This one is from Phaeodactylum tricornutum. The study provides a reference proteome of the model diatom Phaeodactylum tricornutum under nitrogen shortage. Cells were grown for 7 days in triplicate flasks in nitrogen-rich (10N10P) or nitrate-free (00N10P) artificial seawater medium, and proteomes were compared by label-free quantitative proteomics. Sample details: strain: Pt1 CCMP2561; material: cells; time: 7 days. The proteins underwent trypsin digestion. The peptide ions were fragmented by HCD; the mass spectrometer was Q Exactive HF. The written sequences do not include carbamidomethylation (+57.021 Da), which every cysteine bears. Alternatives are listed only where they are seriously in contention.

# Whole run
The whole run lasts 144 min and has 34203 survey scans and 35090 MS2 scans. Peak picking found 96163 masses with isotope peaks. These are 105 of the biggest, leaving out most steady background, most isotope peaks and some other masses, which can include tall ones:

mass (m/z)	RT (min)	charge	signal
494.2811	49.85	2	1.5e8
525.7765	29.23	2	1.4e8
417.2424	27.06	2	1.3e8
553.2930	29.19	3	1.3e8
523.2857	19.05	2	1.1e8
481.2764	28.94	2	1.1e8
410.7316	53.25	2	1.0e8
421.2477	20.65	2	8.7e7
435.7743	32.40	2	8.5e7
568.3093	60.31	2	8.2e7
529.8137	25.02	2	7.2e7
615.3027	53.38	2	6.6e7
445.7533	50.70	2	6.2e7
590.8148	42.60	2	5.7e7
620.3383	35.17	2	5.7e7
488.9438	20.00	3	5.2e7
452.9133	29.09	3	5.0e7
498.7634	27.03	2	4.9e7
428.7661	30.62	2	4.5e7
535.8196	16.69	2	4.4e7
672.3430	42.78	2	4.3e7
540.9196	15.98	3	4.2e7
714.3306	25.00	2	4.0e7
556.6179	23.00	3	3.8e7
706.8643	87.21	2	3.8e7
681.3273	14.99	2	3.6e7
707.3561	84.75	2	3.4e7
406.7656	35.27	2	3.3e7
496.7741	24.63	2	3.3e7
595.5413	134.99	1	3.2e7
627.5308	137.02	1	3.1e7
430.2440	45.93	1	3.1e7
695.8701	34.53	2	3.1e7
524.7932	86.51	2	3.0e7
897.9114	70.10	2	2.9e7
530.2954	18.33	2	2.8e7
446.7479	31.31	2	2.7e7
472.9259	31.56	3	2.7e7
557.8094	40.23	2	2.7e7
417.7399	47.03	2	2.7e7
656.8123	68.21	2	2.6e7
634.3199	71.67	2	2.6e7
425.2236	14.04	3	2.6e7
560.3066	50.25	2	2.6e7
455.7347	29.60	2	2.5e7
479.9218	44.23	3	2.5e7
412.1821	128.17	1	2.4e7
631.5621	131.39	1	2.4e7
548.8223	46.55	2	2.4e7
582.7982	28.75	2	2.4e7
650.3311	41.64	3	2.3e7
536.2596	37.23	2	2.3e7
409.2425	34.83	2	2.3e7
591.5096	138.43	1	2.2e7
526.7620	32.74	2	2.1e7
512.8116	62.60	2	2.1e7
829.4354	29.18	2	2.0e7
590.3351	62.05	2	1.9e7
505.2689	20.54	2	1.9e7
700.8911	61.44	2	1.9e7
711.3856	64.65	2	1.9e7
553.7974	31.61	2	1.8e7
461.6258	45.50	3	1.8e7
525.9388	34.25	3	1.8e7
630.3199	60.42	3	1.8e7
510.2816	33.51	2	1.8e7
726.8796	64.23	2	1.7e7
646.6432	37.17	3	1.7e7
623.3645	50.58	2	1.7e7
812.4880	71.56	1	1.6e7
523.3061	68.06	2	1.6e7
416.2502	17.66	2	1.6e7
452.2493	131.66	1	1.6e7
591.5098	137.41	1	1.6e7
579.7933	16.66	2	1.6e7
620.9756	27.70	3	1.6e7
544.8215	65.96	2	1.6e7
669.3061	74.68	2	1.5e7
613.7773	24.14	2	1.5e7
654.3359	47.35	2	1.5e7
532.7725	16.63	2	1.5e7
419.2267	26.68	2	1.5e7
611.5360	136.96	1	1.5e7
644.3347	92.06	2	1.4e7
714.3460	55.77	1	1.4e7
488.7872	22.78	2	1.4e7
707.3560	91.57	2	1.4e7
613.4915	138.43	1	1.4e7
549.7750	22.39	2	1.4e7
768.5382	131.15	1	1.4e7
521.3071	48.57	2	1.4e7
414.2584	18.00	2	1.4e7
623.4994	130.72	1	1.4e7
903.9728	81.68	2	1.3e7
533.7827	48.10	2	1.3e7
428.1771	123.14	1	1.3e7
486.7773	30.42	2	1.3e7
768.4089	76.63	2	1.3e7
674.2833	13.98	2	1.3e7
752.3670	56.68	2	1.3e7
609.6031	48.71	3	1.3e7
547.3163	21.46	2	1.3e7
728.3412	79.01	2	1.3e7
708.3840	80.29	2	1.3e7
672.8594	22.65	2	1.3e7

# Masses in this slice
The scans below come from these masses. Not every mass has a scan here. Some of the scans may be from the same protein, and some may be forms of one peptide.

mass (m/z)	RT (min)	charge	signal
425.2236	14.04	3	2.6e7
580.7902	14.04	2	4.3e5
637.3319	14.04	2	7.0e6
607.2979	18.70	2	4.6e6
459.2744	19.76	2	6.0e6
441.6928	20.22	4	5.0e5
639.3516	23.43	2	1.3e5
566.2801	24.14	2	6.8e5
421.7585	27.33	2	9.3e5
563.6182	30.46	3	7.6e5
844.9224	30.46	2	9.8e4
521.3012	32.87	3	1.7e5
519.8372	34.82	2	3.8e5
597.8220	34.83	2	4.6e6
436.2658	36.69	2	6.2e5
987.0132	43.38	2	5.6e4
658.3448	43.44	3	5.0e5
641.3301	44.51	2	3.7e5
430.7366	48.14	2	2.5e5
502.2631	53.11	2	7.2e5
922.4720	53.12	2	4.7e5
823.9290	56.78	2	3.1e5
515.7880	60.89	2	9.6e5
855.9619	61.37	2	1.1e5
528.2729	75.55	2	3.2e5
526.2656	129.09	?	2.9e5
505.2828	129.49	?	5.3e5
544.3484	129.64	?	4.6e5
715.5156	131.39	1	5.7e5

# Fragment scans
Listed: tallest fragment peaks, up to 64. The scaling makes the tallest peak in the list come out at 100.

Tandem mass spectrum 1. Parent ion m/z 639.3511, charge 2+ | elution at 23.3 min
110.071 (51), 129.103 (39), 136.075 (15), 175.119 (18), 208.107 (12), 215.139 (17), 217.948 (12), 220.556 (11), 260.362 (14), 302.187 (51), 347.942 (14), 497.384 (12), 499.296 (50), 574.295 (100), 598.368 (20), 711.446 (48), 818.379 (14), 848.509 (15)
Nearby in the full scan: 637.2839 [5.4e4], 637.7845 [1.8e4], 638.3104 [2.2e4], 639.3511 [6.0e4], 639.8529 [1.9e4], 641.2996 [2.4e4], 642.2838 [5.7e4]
Ranked matches:
1) VSDGAHLVPVGAR: fairly confident, 90%
Protein: Large ribosomal subunit protein uL3m (PTTT1_LOCUS45416, A0A8J9SEJ7)
Labelled peaks:
| m/z | ion |
|---|---|
| 110.071 | H immonium |
| 175.119 | y1 |
| 499.296 | y5 |
| 598.368 | y6 |
| 711.446 | y7 |
| 848.509 | y8 |

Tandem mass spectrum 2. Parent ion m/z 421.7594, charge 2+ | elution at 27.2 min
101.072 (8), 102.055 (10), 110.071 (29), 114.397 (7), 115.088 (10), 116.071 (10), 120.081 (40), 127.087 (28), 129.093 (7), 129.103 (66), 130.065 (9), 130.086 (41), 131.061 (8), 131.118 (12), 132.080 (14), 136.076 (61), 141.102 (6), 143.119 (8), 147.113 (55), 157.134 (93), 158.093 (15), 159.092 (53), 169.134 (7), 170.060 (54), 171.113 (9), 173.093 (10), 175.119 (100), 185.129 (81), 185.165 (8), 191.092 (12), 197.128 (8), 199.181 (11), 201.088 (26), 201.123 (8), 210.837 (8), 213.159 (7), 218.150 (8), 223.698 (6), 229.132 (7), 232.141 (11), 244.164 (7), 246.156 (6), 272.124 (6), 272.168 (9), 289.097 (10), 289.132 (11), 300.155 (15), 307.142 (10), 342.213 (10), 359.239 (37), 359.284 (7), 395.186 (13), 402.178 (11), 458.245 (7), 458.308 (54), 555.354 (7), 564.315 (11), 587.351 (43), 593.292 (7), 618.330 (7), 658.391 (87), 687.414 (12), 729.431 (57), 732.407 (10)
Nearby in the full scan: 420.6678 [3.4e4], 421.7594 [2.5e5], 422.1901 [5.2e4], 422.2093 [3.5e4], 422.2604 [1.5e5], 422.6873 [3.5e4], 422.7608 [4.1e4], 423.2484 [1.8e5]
Ranked matches:
1) LAAEVLAR: confident, 99%
Protein: Amine oxidase (PTTT1_LOCUS12272, A0A8J9X259)
Labelled peaks:
| m/z | ion |
|---|---|
| 102.055 | E immonium |
| 157.134 | a2 |
| 158.093 | y1-NH3 |
| 173.093 | internal AE-CO |
| 175.119 | y1 |
| 185.129 | b2 |
| 185.165 | internal VL-CO |
| 201.088 | internal AE |
| 213.159 | internal VL |
| 229.132 | y2-NH3 |
| 246.156 | y2 |
| 272.124 | internal AAE |
| 300.155 | internal AEV |
| 342.213 | y3-NH3 |
| 359.239 | y3 |
| 458.308 | y4 |
| 587.351 | y5 |
| 658.391 | y6 |
| 729.431 | y7 |

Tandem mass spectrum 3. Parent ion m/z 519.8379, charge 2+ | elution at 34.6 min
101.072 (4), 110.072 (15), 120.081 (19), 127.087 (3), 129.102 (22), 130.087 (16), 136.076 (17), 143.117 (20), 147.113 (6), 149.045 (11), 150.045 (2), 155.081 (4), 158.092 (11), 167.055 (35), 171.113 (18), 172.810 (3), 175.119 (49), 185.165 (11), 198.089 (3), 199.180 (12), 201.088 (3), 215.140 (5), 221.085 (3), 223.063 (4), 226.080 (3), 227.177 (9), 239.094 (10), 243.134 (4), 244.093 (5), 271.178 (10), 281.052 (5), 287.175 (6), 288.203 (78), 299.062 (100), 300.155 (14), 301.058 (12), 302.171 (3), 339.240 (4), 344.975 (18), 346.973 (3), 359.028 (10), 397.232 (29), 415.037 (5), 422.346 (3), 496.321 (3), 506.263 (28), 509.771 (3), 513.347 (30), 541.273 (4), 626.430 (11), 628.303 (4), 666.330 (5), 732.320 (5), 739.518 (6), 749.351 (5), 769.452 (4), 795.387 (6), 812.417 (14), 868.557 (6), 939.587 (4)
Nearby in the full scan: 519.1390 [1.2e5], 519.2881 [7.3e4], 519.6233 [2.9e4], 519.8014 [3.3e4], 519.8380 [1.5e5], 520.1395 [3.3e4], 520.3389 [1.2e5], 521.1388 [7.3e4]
Ranked matches:
1) VAEIIPLKR: confident, 99%
Protein: 3-oxoacyl-[acyl-carrier-protein] reductase (FABG, B7G1R8)
Labelled peaks:
| m/z | ion |
|---|---|
| 143.117 | a2 |
| 158.092 | y1-NH3 |
| 171.113 | b2 |
| 175.119 | y1 |
| 300.155 | b3 |
| 339.240 | internal PLK |
| 496.321 | y4-NH3 |
| 513.347 | y4 |
| 626.430 | y5 |
| 739.518 | y6 |
| 868.557 | y7 |
| 939.587 | y8 |

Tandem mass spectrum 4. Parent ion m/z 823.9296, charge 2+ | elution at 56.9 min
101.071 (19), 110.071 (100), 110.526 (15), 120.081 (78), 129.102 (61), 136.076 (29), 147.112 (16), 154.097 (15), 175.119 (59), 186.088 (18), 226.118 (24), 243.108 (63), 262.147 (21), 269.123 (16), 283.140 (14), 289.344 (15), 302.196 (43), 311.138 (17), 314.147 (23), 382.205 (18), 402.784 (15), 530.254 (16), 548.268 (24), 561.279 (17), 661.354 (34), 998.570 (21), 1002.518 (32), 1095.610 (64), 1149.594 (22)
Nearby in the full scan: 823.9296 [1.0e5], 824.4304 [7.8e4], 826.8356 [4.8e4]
Ranked matches:
1) GQGAIAFGGGAVLGTENK: fairly confident, 90%
Protein: Amine oxidase (PTTT1_LOCUS12272, A0A8J9X259)
Labelled peaks:
| m/z | ion |
|---|---|
| 101.071 | Q immonium |
| 120.081 | F immonium |
| 129.102 | y1-H2O |
| 147.112 | y1 |
| 186.088 | b2 |
| 243.108 | b3 |
| 314.147 | b4 |
| 530.254 | y5-H2O |
| 548.268 | y5 |
| 661.354 | y6 |
| 1002.518 | y11 |
| 1149.594 | y12 |

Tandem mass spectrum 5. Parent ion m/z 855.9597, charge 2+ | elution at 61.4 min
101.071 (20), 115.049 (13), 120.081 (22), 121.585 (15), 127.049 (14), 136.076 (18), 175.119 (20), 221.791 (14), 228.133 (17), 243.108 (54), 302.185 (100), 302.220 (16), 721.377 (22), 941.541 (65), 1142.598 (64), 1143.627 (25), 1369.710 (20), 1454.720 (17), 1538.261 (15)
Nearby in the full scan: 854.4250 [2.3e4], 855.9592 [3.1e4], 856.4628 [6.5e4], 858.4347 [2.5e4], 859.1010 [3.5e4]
Ranked matches:
1) GGQVNLNSPVQEIVTR: fairly confident, 90%
Protein: Amine oxidase (PTTT1_LOCUS12272, A0A8J9X259)
Labelled peaks:
| m/z | ion |
|---|---|
| 101.071 | Q immonium |
| 115.049 | b2 |
| 175.119 | y1 |
| 243.108 | b3 |
| 941.541 | y8 |
| 1142.598 | y10 |

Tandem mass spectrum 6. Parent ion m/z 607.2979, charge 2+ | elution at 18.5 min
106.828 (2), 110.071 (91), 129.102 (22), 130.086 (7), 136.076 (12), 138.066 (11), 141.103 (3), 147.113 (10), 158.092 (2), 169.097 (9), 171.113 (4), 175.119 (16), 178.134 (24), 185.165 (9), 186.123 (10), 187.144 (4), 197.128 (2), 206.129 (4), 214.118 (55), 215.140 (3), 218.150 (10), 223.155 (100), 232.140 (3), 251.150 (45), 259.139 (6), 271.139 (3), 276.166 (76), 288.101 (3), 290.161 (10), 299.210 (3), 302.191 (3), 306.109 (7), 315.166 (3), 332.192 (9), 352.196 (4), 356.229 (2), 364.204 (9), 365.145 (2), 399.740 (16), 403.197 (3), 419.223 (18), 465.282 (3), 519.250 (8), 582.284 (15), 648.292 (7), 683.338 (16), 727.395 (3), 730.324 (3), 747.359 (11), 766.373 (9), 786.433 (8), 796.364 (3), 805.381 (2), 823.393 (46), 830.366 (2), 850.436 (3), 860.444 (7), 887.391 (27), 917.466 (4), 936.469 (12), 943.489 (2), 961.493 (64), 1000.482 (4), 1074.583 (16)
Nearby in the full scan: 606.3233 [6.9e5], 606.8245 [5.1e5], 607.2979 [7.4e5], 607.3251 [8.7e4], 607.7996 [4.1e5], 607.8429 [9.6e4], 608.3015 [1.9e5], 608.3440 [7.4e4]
Ranked matches:
1) GGVIGM[Oxidation]TYSNAK: confident, 99%
Protein: 3-oxoacyl-[acyl-carrier-protein] reductase (FABG, B7G1R8)
Labelled peaks:
| m/z | ion |
|---|---|
| 129.102 | y1-H2O |
| 130.086 | y1-NH3 |
| 136.076 | Y immonium |
| 147.113 | y1 |
| 186.123 | a3 |
| 214.118 | b3 |
| 218.150 | y2 |
| 288.101 | internal GM[Oxidation]T-H2O |
| 306.109 | internal GM[Oxidation]T |
| 315.166 | y3-NH3 |
| 332.192 | y3 |
| 365.145 | internal YSN |
| 419.223 | y4 |
| 582.284 | y5 |
| 683.338 | y6 |
| 766.373 | y7-CH4SO |
| 823.393 | y8-CH4SO |
| 830.366 | y7 |
| 887.391 | y8 |
| 1000.482 | y9 |

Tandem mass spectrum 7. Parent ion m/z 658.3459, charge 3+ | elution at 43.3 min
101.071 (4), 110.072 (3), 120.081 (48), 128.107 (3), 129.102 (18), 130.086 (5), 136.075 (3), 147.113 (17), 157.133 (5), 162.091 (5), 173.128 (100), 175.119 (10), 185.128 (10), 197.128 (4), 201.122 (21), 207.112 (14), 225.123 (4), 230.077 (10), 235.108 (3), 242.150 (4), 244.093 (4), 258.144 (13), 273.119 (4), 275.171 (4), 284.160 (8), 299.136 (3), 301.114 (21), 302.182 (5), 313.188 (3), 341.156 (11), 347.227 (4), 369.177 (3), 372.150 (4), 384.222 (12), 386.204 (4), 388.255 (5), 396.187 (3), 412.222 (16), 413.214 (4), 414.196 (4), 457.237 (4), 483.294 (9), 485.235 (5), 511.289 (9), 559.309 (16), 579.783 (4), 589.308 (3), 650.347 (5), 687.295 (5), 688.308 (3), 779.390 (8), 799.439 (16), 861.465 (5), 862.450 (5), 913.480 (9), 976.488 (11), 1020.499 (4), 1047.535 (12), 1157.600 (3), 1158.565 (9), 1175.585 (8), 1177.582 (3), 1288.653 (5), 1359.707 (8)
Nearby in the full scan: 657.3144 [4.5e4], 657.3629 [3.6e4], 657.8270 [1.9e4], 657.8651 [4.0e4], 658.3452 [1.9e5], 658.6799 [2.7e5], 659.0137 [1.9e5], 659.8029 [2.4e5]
Ranked matches:
1) SLGGDAIAIQADSSKPDSIK: confident, 99%
Protein: 3-oxoacyl-[acyl-carrier-protein] reductase (FABG, B7G1R8)
Labelled peaks:
| m/z | ion |
|---|---|
| 101.071 | Q immonium |
| 129.102 | y1-H2O |
| 130.086 | y1-NH3 |
| 147.113 | y1 |
| 157.133 | internal AI-CO |
| 173.128 | a2 |
| 185.128 | internal AI |
| 201.122 | b2 |
| 230.077 | internal GGD |
| 242.150 | internal IQ |
| 244.093 | internal GDA |
| 258.144 | b3 |
| 301.114 | internal GGDA |
| 313.188 | internal AIQ |
| 347.227 | y3 |
| 384.222 | internal AIQA |
| 559.309 | y5 |
| 579.783 | y11-NH3^2 |
| 861.465 | y8 |
| 976.488 | y9 |
| 1047.535 | y10 |
| 1158.565 | y11-NH3 |
| 1175.585 | y11 |
| 1288.653 | y12 |
| 1359.707 | y13 |

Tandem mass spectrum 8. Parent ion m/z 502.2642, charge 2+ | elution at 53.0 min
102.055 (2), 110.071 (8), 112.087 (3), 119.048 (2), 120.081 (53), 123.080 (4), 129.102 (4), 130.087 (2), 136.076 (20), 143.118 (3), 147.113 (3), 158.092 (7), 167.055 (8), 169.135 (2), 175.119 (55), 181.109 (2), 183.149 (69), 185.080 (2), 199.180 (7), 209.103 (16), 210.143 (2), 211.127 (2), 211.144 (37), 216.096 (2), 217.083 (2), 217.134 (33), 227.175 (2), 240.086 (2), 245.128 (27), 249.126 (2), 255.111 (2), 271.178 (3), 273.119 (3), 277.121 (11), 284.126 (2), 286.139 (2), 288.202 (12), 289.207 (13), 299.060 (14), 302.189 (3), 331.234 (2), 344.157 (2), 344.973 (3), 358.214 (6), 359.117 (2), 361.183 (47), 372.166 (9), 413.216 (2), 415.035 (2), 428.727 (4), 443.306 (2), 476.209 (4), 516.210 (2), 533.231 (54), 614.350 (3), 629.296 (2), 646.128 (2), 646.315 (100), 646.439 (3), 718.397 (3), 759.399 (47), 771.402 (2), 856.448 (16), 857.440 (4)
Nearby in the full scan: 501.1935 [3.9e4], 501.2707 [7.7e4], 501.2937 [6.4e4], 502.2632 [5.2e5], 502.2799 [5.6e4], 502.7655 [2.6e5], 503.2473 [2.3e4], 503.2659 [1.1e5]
Ranked matches:
1) FPIIGDADR: confident, 99%
Protein: Thioredoxin domain-containing protein (PHATRDRAFT_50084, B7GCV6)
Labelled peaks:
| m/z | ion |
|---|---|
| 112.087 | R-NH3 immonium |
| 120.081 | F immonium |
| 158.092 | y1-NH3 |
| 175.119 | y1 |
| 183.149 | internal PI-CO |
| 199.180 | internal II-CO |
| 211.144 | internal PI |
| 217.134 | a2 |
| 227.175 | internal II |
| 245.128 | b2 |
| 273.119 | y2-NH3 |
| 286.139 | internal IGD |
| 344.157 | y3-NH3 |
| 358.214 | b3 |
| 359.117 | internal GDAD |
| 361.183 | y3 |
| 428.727 | y8^2 |
| 476.209 | y4 |
| 516.210 | y5-NH3 |
| 533.231 | y5 |
| 646.315 | y6 |
| 759.399 | y7 |
| 856.448 | y8 |

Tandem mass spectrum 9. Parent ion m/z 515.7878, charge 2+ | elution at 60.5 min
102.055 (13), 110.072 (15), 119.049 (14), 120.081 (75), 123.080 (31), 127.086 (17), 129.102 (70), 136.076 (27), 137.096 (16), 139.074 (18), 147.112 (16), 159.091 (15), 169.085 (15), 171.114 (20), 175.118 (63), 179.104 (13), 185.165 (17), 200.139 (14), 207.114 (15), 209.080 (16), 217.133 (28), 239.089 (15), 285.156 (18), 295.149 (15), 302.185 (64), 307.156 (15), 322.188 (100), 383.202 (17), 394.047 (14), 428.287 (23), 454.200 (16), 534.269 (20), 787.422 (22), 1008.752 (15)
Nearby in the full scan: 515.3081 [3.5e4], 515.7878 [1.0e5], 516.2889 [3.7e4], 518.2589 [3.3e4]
Ranked matches:
1) LGNIVPDFR: fairly confident, 95%
Protein: Thioredoxin domain-containing protein (PHATRDRAFT_50084, B7GCV6)
Labelled peaks:
| m/z | ion |
|---|---|
| 120.081 | F immonium |
| 171.114 | b2 |
| 175.118 | y1 |
| 285.156 | b3 |
| 322.188 | y2 |
| 534.269 | y4 |

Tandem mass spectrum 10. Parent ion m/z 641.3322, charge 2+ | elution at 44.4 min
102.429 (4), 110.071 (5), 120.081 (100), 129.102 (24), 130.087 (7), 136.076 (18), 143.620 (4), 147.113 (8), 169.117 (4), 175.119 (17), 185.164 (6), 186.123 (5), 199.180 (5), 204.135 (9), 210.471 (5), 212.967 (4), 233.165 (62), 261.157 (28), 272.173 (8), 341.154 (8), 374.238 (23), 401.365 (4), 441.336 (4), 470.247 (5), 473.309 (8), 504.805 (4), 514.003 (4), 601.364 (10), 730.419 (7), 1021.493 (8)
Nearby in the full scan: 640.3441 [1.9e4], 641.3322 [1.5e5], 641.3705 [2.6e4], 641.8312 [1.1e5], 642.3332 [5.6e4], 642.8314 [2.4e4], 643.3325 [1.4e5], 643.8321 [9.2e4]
Ranked matches:
1) FLGSM[Oxidation]EGAVLGGK: confident, 99%
Protein: Amine oxidase (PTTT1_LOCUS12272, A0A8J9X259)
Labelled peaks:
| m/z | ion |
|---|---|
| 120.081 | F immonium |
| 129.102 | y1-H2O |
| 130.087 | y1-NH3 |
| 147.113 | y1 |
| 186.123 | y2-H2O |
| 204.135 | y2 |
| 233.165 | a2 |
| 261.157 | b2 |
| 374.238 | y4 |
| 473.309 | y5 |
| 601.364 | y7 |
| 730.419 | y8 |
| 1021.493 | b10 |

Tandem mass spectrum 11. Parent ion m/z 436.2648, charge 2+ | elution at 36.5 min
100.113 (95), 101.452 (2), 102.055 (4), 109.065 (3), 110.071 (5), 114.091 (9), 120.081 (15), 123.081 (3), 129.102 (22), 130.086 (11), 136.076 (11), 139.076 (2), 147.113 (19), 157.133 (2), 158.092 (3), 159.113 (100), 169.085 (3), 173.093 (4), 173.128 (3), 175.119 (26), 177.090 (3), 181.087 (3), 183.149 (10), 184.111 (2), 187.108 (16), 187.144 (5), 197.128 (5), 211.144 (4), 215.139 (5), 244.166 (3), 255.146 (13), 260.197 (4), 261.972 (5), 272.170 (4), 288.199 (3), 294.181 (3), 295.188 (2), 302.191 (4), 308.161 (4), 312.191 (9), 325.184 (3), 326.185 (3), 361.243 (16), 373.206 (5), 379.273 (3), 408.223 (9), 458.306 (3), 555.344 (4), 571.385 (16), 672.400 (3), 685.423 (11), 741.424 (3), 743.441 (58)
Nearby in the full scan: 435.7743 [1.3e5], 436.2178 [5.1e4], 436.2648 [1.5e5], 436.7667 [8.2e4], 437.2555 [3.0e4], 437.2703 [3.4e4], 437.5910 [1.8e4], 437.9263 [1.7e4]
Ranked matches:
1) SVNPLTLK: leaning, 80%
2) something unlisted: doubtful, 20%
Protein: ATP synthase subunit delta, chloroplastic (atpD, A0T0F0), if the peptide is right
Labelled peaks:
| m/z | ion |
|---|---|
| 129.102 | y1-H2O |
| 130.086 | y1-NH3 |
| 147.113 | y1 |
| 159.113 | a2 |
| 187.108 | b2 |
| 260.197 | y2 |
| 294.181 | internal PLT-H2O |
| 312.191 | internal PLT |
| 361.243 | y3 |
| 571.385 | y5 |
| 685.423 | y6 |

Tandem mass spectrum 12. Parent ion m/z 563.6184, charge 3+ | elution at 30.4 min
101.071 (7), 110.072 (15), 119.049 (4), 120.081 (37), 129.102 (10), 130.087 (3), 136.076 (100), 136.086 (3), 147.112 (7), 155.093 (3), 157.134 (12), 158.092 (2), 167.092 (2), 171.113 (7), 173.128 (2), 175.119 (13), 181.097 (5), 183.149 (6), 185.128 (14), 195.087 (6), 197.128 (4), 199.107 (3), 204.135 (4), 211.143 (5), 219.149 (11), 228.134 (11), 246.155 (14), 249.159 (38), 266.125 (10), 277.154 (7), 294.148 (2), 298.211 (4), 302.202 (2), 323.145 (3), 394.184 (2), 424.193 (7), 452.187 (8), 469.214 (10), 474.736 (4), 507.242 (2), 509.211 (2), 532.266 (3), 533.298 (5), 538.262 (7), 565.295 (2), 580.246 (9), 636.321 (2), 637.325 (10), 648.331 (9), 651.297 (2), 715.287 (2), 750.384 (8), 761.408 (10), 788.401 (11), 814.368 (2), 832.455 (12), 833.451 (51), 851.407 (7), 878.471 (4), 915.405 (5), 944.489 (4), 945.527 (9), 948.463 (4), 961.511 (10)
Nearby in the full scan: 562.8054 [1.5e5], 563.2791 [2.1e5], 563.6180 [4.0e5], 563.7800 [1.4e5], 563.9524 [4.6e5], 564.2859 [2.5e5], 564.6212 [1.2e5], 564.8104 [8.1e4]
Ranked matches:
1) YLADAGHQPVVYEAR: confident, 99%
Protein: Amine oxidase (PTTT1_LOCUS12272, A0A8J9X259)
Labelled peaks:
| m/z | ion |
|---|---|
| 101.071 | Q immonium |
| 110.072 | H immonium |
| 136.076 | Y immonium |
| 157.134 | internal LA-CO |
| 158.092 | y1-NH3 |
| 167.092 | internal GH-CO |
| 175.119 | y1 |
| 185.128 | internal LA |
| 195.087 | internal GH |
| 197.128 | internal PV |
| 246.155 | y2 |
| 249.159 | a2 |
| 266.125 | internal HQ |
| 277.154 | b2 |
| 323.145 | internal GHQ |
| 394.184 | internal AGHQ |
| 538.262 | y4 |
| 637.325 | y5 |
| 833.451 | y7 |
| 944.489 | y8-NH3 |
| 961.511 | y8 |

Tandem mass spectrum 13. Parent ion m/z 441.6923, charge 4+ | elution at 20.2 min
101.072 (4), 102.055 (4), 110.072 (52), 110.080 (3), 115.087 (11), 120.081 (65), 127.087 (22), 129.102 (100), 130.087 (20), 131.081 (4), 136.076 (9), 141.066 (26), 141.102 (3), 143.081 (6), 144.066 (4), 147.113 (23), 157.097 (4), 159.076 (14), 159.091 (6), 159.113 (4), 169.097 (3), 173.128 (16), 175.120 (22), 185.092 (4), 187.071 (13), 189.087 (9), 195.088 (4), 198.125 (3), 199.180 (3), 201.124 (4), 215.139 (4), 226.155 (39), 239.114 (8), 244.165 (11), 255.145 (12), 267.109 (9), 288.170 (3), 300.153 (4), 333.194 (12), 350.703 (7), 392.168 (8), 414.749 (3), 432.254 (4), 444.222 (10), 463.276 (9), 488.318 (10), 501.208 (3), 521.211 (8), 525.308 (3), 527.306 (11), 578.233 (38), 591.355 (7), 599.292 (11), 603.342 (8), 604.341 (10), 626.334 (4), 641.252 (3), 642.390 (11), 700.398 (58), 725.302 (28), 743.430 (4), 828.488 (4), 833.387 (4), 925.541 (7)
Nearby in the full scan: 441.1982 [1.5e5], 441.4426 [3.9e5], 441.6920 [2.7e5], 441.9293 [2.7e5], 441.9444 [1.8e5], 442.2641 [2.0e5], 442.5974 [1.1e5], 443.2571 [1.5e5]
Ranked matches:
1) ADTTHGEM[Oxidation]ASFHEWK at M+1: leaning, 75%
2) something unlisted: doubtful, 25%
Protein: Thioredoxin domain-containing protein (PHATRDRAFT_50084, B7GCV6), if the peptide is right
Labelled peaks:
| m/z | ion |
|---|---|
| 102.055 | E immonium |
| 110.072 | H immonium |
| 120.081 | F immonium |
| 129.102 | y1-H2O |
| 130.087 | y1-NH3 |
| 147.113 | y1 |
| 159.076 | a2 |
| 159.091 | W immonium |
| 187.071 | b2 |
| 300.153 | y4^2 |
| 333.194 | y2 |
| 444.222 | y3-H2O |
| 501.208 | internal SFHE |
| 599.292 | y4 |
| 833.387 | y6 |

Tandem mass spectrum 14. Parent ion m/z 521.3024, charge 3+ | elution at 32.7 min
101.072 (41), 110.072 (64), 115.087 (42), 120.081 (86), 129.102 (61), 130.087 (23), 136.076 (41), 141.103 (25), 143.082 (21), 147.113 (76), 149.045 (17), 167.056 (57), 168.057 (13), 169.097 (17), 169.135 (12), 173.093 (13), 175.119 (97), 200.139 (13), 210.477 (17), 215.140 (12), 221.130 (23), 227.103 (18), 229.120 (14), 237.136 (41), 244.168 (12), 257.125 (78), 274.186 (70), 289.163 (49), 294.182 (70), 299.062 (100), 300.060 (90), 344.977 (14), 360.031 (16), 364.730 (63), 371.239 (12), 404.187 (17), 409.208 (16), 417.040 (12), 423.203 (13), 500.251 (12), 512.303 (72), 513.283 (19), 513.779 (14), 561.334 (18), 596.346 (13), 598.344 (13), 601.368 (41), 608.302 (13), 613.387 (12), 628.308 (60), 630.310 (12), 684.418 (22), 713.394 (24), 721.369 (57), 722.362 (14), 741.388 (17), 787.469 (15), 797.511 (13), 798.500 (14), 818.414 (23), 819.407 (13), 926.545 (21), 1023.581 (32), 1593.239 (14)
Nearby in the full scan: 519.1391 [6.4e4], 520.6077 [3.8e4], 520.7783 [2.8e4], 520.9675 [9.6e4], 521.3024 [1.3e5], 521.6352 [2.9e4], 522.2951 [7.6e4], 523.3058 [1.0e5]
Ranked matches:
1) AANLPAPELANKPVR at M+1: confident, 99%
Protein: Amine oxidase (PTTT1_LOCUS12272, A0A8J9X259)
Labelled peaks:
| m/z | ion |
|---|---|
| 115.087 | a2 |
| 143.082 | b2 |
| 175.119 | y1 |
| 257.125 | b3 |
| 274.186 | y2 |
| 371.239 | y3 |
| 512.303 | y9^2 |
| 596.346 | y11^2 |
| 613.387 | y5 |
| 684.418 | y6 |
| 797.511 | y7 |
| 926.545 | y8 |
| 1023.581 | y9 |

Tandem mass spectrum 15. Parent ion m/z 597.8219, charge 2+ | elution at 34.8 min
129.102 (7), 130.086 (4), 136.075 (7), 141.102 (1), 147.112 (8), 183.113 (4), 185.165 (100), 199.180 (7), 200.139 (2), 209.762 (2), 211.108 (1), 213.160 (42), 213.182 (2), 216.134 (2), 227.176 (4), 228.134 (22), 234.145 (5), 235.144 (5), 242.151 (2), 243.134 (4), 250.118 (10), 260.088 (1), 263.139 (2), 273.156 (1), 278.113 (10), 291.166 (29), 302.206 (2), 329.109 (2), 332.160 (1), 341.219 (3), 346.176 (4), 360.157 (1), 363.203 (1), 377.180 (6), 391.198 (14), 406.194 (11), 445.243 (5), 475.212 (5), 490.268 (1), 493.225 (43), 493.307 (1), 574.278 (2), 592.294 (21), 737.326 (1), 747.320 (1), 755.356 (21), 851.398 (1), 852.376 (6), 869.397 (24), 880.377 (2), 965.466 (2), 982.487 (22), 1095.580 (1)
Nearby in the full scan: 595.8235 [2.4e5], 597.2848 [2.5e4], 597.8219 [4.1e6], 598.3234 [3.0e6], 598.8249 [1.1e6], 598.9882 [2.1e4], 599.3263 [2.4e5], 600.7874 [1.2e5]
Ranked matches:
1) VIINYVSDGSK: confident, 99%
Protein: 3-oxoacyl-[acyl-carrier-protein] reductase (FABG, B7G1R8)
Labelled peaks:
| m/z | ion |
|---|---|
| 129.102 | y1-H2O |
| 130.086 | y1-NH3 |
| 136.075 | Y immonium |
| 147.112 | y1 |
| 185.165 | a2 |
| 199.180 | internal II-CO |
| 200.139 | internal IN-CO |
| 213.160 | b2 |
| 216.134 | y2-H2O |
| 227.176 | internal II |
| 228.134 | internal IN |
| 234.145 | y2 |
| 235.144 | internal YV-CO |
| 250.118 | internal NY-CO |
| 260.088 | internal SDG |
| 263.139 | internal YV |
| 273.156 | y3-H2O |
| 278.113 | internal NY |
| 291.166 | y3 |
| 341.219 | internal IIN |
| 377.180 | internal NYV |
| 391.198 | internal INY |
| 406.194 | y4 |
| 475.212 | y5-H2O |
| 490.268 | internal INYV |
| 493.225 | y5 |
| 574.278 | y6-H2O |
| 592.294 | y6 |
| 755.356 | y7 |
| 852.376 | y8-NH3 |
| 869.397 | y8 |
| 965.466 | y9-NH3 |
| 982.487 | y9 |

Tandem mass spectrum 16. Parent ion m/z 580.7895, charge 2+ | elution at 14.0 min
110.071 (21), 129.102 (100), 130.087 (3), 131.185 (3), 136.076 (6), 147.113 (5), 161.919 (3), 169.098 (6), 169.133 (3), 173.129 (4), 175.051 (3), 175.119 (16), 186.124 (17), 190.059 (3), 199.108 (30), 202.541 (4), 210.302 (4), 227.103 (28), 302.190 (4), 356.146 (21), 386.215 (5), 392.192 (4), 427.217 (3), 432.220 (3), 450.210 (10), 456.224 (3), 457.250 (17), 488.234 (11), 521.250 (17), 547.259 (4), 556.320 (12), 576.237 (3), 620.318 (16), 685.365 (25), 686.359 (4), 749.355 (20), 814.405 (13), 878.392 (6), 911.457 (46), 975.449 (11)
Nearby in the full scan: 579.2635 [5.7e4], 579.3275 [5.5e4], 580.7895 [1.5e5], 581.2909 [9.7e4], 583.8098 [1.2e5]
Ranked matches:
1) GKPEEVAGM[Oxidation]AR: confident, 99%
Protein: 3-oxoacyl-[acyl-carrier-protein] reductase (FABG, B7G1R8)
Labelled peaks:
| m/z | ion |
|---|---|
| 169.098 | b2-NH3 |
| 175.119 | y1 |
| 186.124 | b2 |
| 356.146 | internal PEE |
| 386.215 | y4-CH4SO |
| 450.210 | y4 |
| 457.250 | y5-CH4SO |
| 488.234 | y9^2 |
| 521.250 | y5 |
| 556.320 | y6-CH4SO |
| 620.318 | y6 |
| 685.365 | y7-CH4SO |
| 749.355 | y7 |
| 814.405 | y8-CH4SO |
| 878.392 | y8 |
| 911.457 | y9-CH4SO |
| 975.449 | y9 |

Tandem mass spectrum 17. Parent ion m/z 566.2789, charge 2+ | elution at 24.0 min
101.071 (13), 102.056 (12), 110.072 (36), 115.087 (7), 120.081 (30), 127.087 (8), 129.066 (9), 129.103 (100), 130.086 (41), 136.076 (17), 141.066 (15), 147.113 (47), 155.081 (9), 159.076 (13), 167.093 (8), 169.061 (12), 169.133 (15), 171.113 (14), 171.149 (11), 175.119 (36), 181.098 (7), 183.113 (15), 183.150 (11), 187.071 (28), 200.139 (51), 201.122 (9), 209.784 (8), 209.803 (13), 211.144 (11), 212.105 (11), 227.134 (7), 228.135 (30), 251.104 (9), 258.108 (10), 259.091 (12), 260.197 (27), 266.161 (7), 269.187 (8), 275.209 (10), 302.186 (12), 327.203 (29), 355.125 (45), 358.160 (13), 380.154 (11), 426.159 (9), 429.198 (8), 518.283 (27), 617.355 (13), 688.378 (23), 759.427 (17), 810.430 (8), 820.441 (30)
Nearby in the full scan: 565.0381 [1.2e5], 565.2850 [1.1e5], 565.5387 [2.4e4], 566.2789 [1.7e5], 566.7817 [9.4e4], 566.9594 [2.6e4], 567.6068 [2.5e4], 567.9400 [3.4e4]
Ranked matches:
1) EGADAAVEEIK: confident, 99%
Protein: 3-oxoacyl-[acyl-carrier-protein] reductase (FABG, B7G1R8)
Labelled peaks:
| m/z | ion |
|---|---|
| 102.056 | a1 |
| 129.103 | y1-H2O |
| 130.086 | y1-NH3 |
| 147.113 | y1 |
| 159.076 | a2 |
| 169.061 | b2-H2O |
| 187.071 | b2 |
| 258.108 | b3 |
| 260.197 | y2 |
| 355.125 | b4-H2O |
| 358.160 | internal VEE |
| 426.159 | b5-H2O |
| 429.198 | internal AVEE |
| 518.283 | y4 |
| 617.355 | y5 |
| 759.427 | y7 |

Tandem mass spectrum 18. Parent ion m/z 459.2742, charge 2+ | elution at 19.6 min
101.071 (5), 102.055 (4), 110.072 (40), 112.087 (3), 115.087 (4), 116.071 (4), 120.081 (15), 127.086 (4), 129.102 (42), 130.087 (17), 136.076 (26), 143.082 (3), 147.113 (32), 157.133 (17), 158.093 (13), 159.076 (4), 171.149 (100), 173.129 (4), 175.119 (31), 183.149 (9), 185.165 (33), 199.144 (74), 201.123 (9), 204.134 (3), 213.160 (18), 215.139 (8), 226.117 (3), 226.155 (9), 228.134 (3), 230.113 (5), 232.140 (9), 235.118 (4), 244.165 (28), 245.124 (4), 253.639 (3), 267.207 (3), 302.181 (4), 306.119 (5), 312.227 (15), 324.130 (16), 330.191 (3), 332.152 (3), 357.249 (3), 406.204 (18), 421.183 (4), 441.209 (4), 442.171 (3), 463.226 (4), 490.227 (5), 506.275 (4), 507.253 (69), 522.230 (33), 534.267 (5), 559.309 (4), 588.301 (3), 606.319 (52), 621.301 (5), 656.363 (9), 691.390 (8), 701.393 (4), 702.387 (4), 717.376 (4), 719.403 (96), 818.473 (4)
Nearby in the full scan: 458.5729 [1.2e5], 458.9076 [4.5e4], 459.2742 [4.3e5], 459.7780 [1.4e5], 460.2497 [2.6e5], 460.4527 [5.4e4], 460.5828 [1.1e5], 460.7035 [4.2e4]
Ranked matches:
1) VVLVTGSSR: confident, 99%
Protein: 3-oxoacyl-[acyl-carrier-protein] reductase (FABG, B7G1R8)
Labelled peaks:
| m/z | ion |
|---|---|
| 112.087 | R-NH3 immonium |
| 158.093 | y1-NH3 |
| 159.076 | internal TG |
| 171.149 | a2 |
| 173.129 | internal VT-CO |
| 175.119 | y1 |
| 185.165 | internal VL-CO |
| 199.144 | b2 |
| 201.123 | internal VT |
| 213.160 | internal VL |
| 245.124 | y2-NH3 |
| 312.227 | b3 |
| 406.204 | y4 |
| 490.227 | y5-NH3 |
| 507.253 | y5 |
| 606.319 | y6 |
| 701.393 | y7-H2O |
| 719.403 | y7 |
| 818.473 | y8 |

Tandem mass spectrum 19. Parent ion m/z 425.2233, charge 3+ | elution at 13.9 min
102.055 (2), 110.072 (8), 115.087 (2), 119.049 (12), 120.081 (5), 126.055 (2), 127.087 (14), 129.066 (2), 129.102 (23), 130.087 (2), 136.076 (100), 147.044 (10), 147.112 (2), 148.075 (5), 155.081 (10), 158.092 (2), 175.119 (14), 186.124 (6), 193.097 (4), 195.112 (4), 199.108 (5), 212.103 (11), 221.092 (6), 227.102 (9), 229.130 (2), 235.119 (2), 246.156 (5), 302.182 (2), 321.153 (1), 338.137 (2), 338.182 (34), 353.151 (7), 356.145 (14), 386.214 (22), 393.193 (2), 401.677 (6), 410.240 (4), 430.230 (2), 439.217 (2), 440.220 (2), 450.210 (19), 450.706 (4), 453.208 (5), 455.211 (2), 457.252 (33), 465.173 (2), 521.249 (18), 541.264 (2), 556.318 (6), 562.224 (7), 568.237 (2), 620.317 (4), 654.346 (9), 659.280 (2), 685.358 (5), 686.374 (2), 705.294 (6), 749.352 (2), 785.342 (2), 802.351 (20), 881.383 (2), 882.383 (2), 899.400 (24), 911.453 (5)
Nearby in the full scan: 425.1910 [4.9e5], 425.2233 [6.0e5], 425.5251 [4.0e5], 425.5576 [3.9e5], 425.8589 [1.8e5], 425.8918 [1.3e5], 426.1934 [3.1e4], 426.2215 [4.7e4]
Compared with scan 16, the neutral mass is about 113.08 Da heavier. The two peak together, so the shorter may have broken off the longer in the ion source. Shared peaks include scan 16's y1, y4, y5, y6 and y7.
Ranked matches:
1) LGKPEEVAGM[Oxidation]AR: fairly confident, 90%
Protein: 3-oxoacyl-[acyl-carrier-protein] reductase (FABG, B7G1R8)
Labelled peaks:
| m/z | ion |
|---|---|
| 102.055 | E immonium |
| 158.092 | y1-NH3 |
| 175.119 | y1 |
| 229.130 | y2-NH3 |
| 246.156 | y2 |
| 386.214 | y4-CH4SO |
| 393.193 | y3 |
| 450.210 | y4 |
| 457.252 | y5-CH4SO |
| 521.249 | y5 |
| 541.264 | b11-H2O^2 |
| 556.318 | y6-CH4SO |
| 620.317 | y6 |
| 654.346 | b6 |
| 685.358 | y7-CH4SO |
| 749.352 | y7 |
| 911.453 | y9-CH4SO |

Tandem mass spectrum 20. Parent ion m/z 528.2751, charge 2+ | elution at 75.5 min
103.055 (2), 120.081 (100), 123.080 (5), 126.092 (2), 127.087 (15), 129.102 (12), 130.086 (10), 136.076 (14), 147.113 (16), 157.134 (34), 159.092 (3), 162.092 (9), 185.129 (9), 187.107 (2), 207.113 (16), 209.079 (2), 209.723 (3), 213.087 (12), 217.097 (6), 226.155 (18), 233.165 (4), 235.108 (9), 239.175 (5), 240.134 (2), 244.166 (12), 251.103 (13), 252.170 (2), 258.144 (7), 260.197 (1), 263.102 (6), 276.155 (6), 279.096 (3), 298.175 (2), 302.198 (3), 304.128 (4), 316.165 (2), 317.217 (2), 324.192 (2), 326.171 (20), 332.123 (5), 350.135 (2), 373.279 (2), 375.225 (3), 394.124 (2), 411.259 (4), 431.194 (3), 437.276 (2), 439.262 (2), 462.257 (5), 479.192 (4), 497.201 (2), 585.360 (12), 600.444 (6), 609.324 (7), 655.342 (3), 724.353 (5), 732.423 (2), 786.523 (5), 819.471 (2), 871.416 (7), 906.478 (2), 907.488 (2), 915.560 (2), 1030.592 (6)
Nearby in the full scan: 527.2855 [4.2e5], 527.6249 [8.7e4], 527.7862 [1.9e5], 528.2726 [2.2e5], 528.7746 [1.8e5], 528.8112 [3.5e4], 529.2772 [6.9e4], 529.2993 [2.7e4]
Ranked matches:
1) ALFDFSVEK: confident, 99%
Protein: ATP synthase subunit delta, chloroplastic (atpD, A0T0F0)
Labelled peaks:
| m/z | ion |
|---|---|
| 120.081 | F immonium |
| 129.102 | y1-H2O |
| 130.086 | y1-NH3 |
| 147.113 | y1 |
| 157.134 | a2 |
| 185.129 | b2 |
| 187.107 | internal SV |
| 207.113 | internal FS-CO |
| 217.097 | internal FS-H2O |
| 235.108 | internal FS |
| 258.144 | y2-H2O |
| 263.102 | internal FD |
| 276.155 | y2 |
| 332.123 | internal DFS-H2O |
| 350.135 | internal DFS |
| 375.225 | y3 |
| 462.257 | y4 |
| 497.201 | internal FDFS |
| 609.324 | y5 |
| 724.353 | y6 |
| 871.416 | y7 |

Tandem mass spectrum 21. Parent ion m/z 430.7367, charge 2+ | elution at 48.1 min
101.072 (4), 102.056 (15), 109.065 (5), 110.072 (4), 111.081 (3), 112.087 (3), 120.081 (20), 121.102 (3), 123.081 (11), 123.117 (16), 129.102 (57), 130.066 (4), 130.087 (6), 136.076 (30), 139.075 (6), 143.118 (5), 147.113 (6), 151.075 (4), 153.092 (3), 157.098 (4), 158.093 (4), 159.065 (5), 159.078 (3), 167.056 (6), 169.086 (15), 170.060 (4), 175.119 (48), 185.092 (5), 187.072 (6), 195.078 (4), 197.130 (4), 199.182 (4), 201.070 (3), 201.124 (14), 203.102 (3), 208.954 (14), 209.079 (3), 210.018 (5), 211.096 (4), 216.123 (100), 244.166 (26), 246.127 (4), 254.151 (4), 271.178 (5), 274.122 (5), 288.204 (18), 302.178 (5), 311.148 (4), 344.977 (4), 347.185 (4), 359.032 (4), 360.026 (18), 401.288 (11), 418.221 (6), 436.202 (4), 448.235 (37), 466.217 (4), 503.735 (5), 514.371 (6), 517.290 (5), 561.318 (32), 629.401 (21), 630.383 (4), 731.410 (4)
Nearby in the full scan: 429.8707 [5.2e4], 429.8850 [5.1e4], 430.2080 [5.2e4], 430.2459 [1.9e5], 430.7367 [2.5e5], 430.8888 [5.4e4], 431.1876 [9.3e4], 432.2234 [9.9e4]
Ranked matches:
1) EGILCLR: fairly confident, 90%
Protein: Uncharacterized protein (PHATRDRAFT_22666, B7G853)
Labelled peaks:
| m/z | ion |
|---|---|
| 102.056 | a1 |
| 112.087 | R-NH3 immonium |
| 158.093 | y1-NH3 |
| 159.078 | a2 |
| 175.119 | y1 |
| 187.072 | b2 |
| 271.178 | y2-NH3 |
| 288.204 | y2 |
| 448.235 | y3 |
| 561.318 | y4 |

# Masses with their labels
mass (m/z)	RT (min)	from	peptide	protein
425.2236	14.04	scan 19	LGKPEEVAGM[Oxidation]AR	FABG
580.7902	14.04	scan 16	GKPEEVAGM[Oxidation]AR	FABG
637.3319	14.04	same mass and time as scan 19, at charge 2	LGKPEEVAGM[Oxidation]AR	FABG
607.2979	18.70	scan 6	GGVIGM[Oxidation]TYSNAK	FABG
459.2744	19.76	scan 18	VVLVTGSSR	FABG
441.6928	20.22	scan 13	ADTTHGEM[Oxidation]ASFHEWK at M+1 (uncertain)	Thioredoxin domain-containing protein (B7GCV6), if the peptide is right
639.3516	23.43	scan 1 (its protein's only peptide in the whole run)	VSDGAHLVPVGAR	Large ribosomal subunit protein uL3m (A0A8J9SEJ7) (rests on one peptide)
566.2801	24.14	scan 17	EGADAAVEEIK	FABG
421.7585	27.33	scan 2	LAAEVLAR	Amine oxidase (A0A8J9X259)
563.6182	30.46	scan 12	YLADAGHQPVVYEAR	Amine oxidase (A0A8J9X259)
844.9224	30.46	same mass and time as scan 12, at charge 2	YLADAGHQPVVYEAR	Amine oxidase (A0A8J9X259)
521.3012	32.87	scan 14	AANLPAPELANKPVR at M+1	Amine oxidase (A0A8J9X259)
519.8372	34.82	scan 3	VAEIIPLKR	FABG
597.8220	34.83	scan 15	VIINYVSDGSK	FABG
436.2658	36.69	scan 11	SVNPLTLK (uncertain)	atpD, if the peptide is right
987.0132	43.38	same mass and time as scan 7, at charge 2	SLGGDAIAIQADSSKPDSIK	FABG
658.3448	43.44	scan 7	SLGGDAIAIQADSSKPDSIK	FABG
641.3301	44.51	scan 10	FLGSM[Oxidation]EGAVLGGK	Amine oxidase (A0A8J9X259)
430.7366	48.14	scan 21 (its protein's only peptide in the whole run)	EGILCLR	Uncharacterized protein (B7G853) (rests on one peptide)
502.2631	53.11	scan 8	FPIIGDADR	Thioredoxin domain-containing protein (B7GCV6)
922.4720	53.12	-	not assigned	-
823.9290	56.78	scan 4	GQGAIAFGGGAVLGTENK	Amine oxidase (A0A8J9X259)
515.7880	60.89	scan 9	LGNIVPDFR	Thioredoxin domain-containing protein (B7GCV6)
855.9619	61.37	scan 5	GGQVNLNSPVQEIVTR	Amine oxidase (A0A8J9X259)
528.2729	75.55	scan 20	ALFDFSVEK	atpD
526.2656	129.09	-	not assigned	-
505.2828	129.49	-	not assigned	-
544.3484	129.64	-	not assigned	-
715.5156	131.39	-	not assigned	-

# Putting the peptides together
- Scans 2, 4, 5, 10, 12 and 14: 6 peptides of Amine oxidase (PTTT1_LOCUS12272, A0A8J9X259). These scans cover residues 105-119, 316-331, 537-557, 559-573 and 593-610 of its 624 residues.
- Scans 3, 6, 7, 15, 16, 17, 18 and 19: 8 peptides of 3-oxoacyl-[acyl-carrier-protein] reductase (FABG, B7G1R8). These scans cover residues 8-16, 33-74, 163-174 and 207-227 of its 253 residues.
- Scans 8 and 9: 2 peptides of Thioredoxin domain-containing protein (PHATRDRAFT_50084, B7GCV6). These scans cover residues 26-34 and 118-126 of its 260 residues. Scan 13 may belong here too.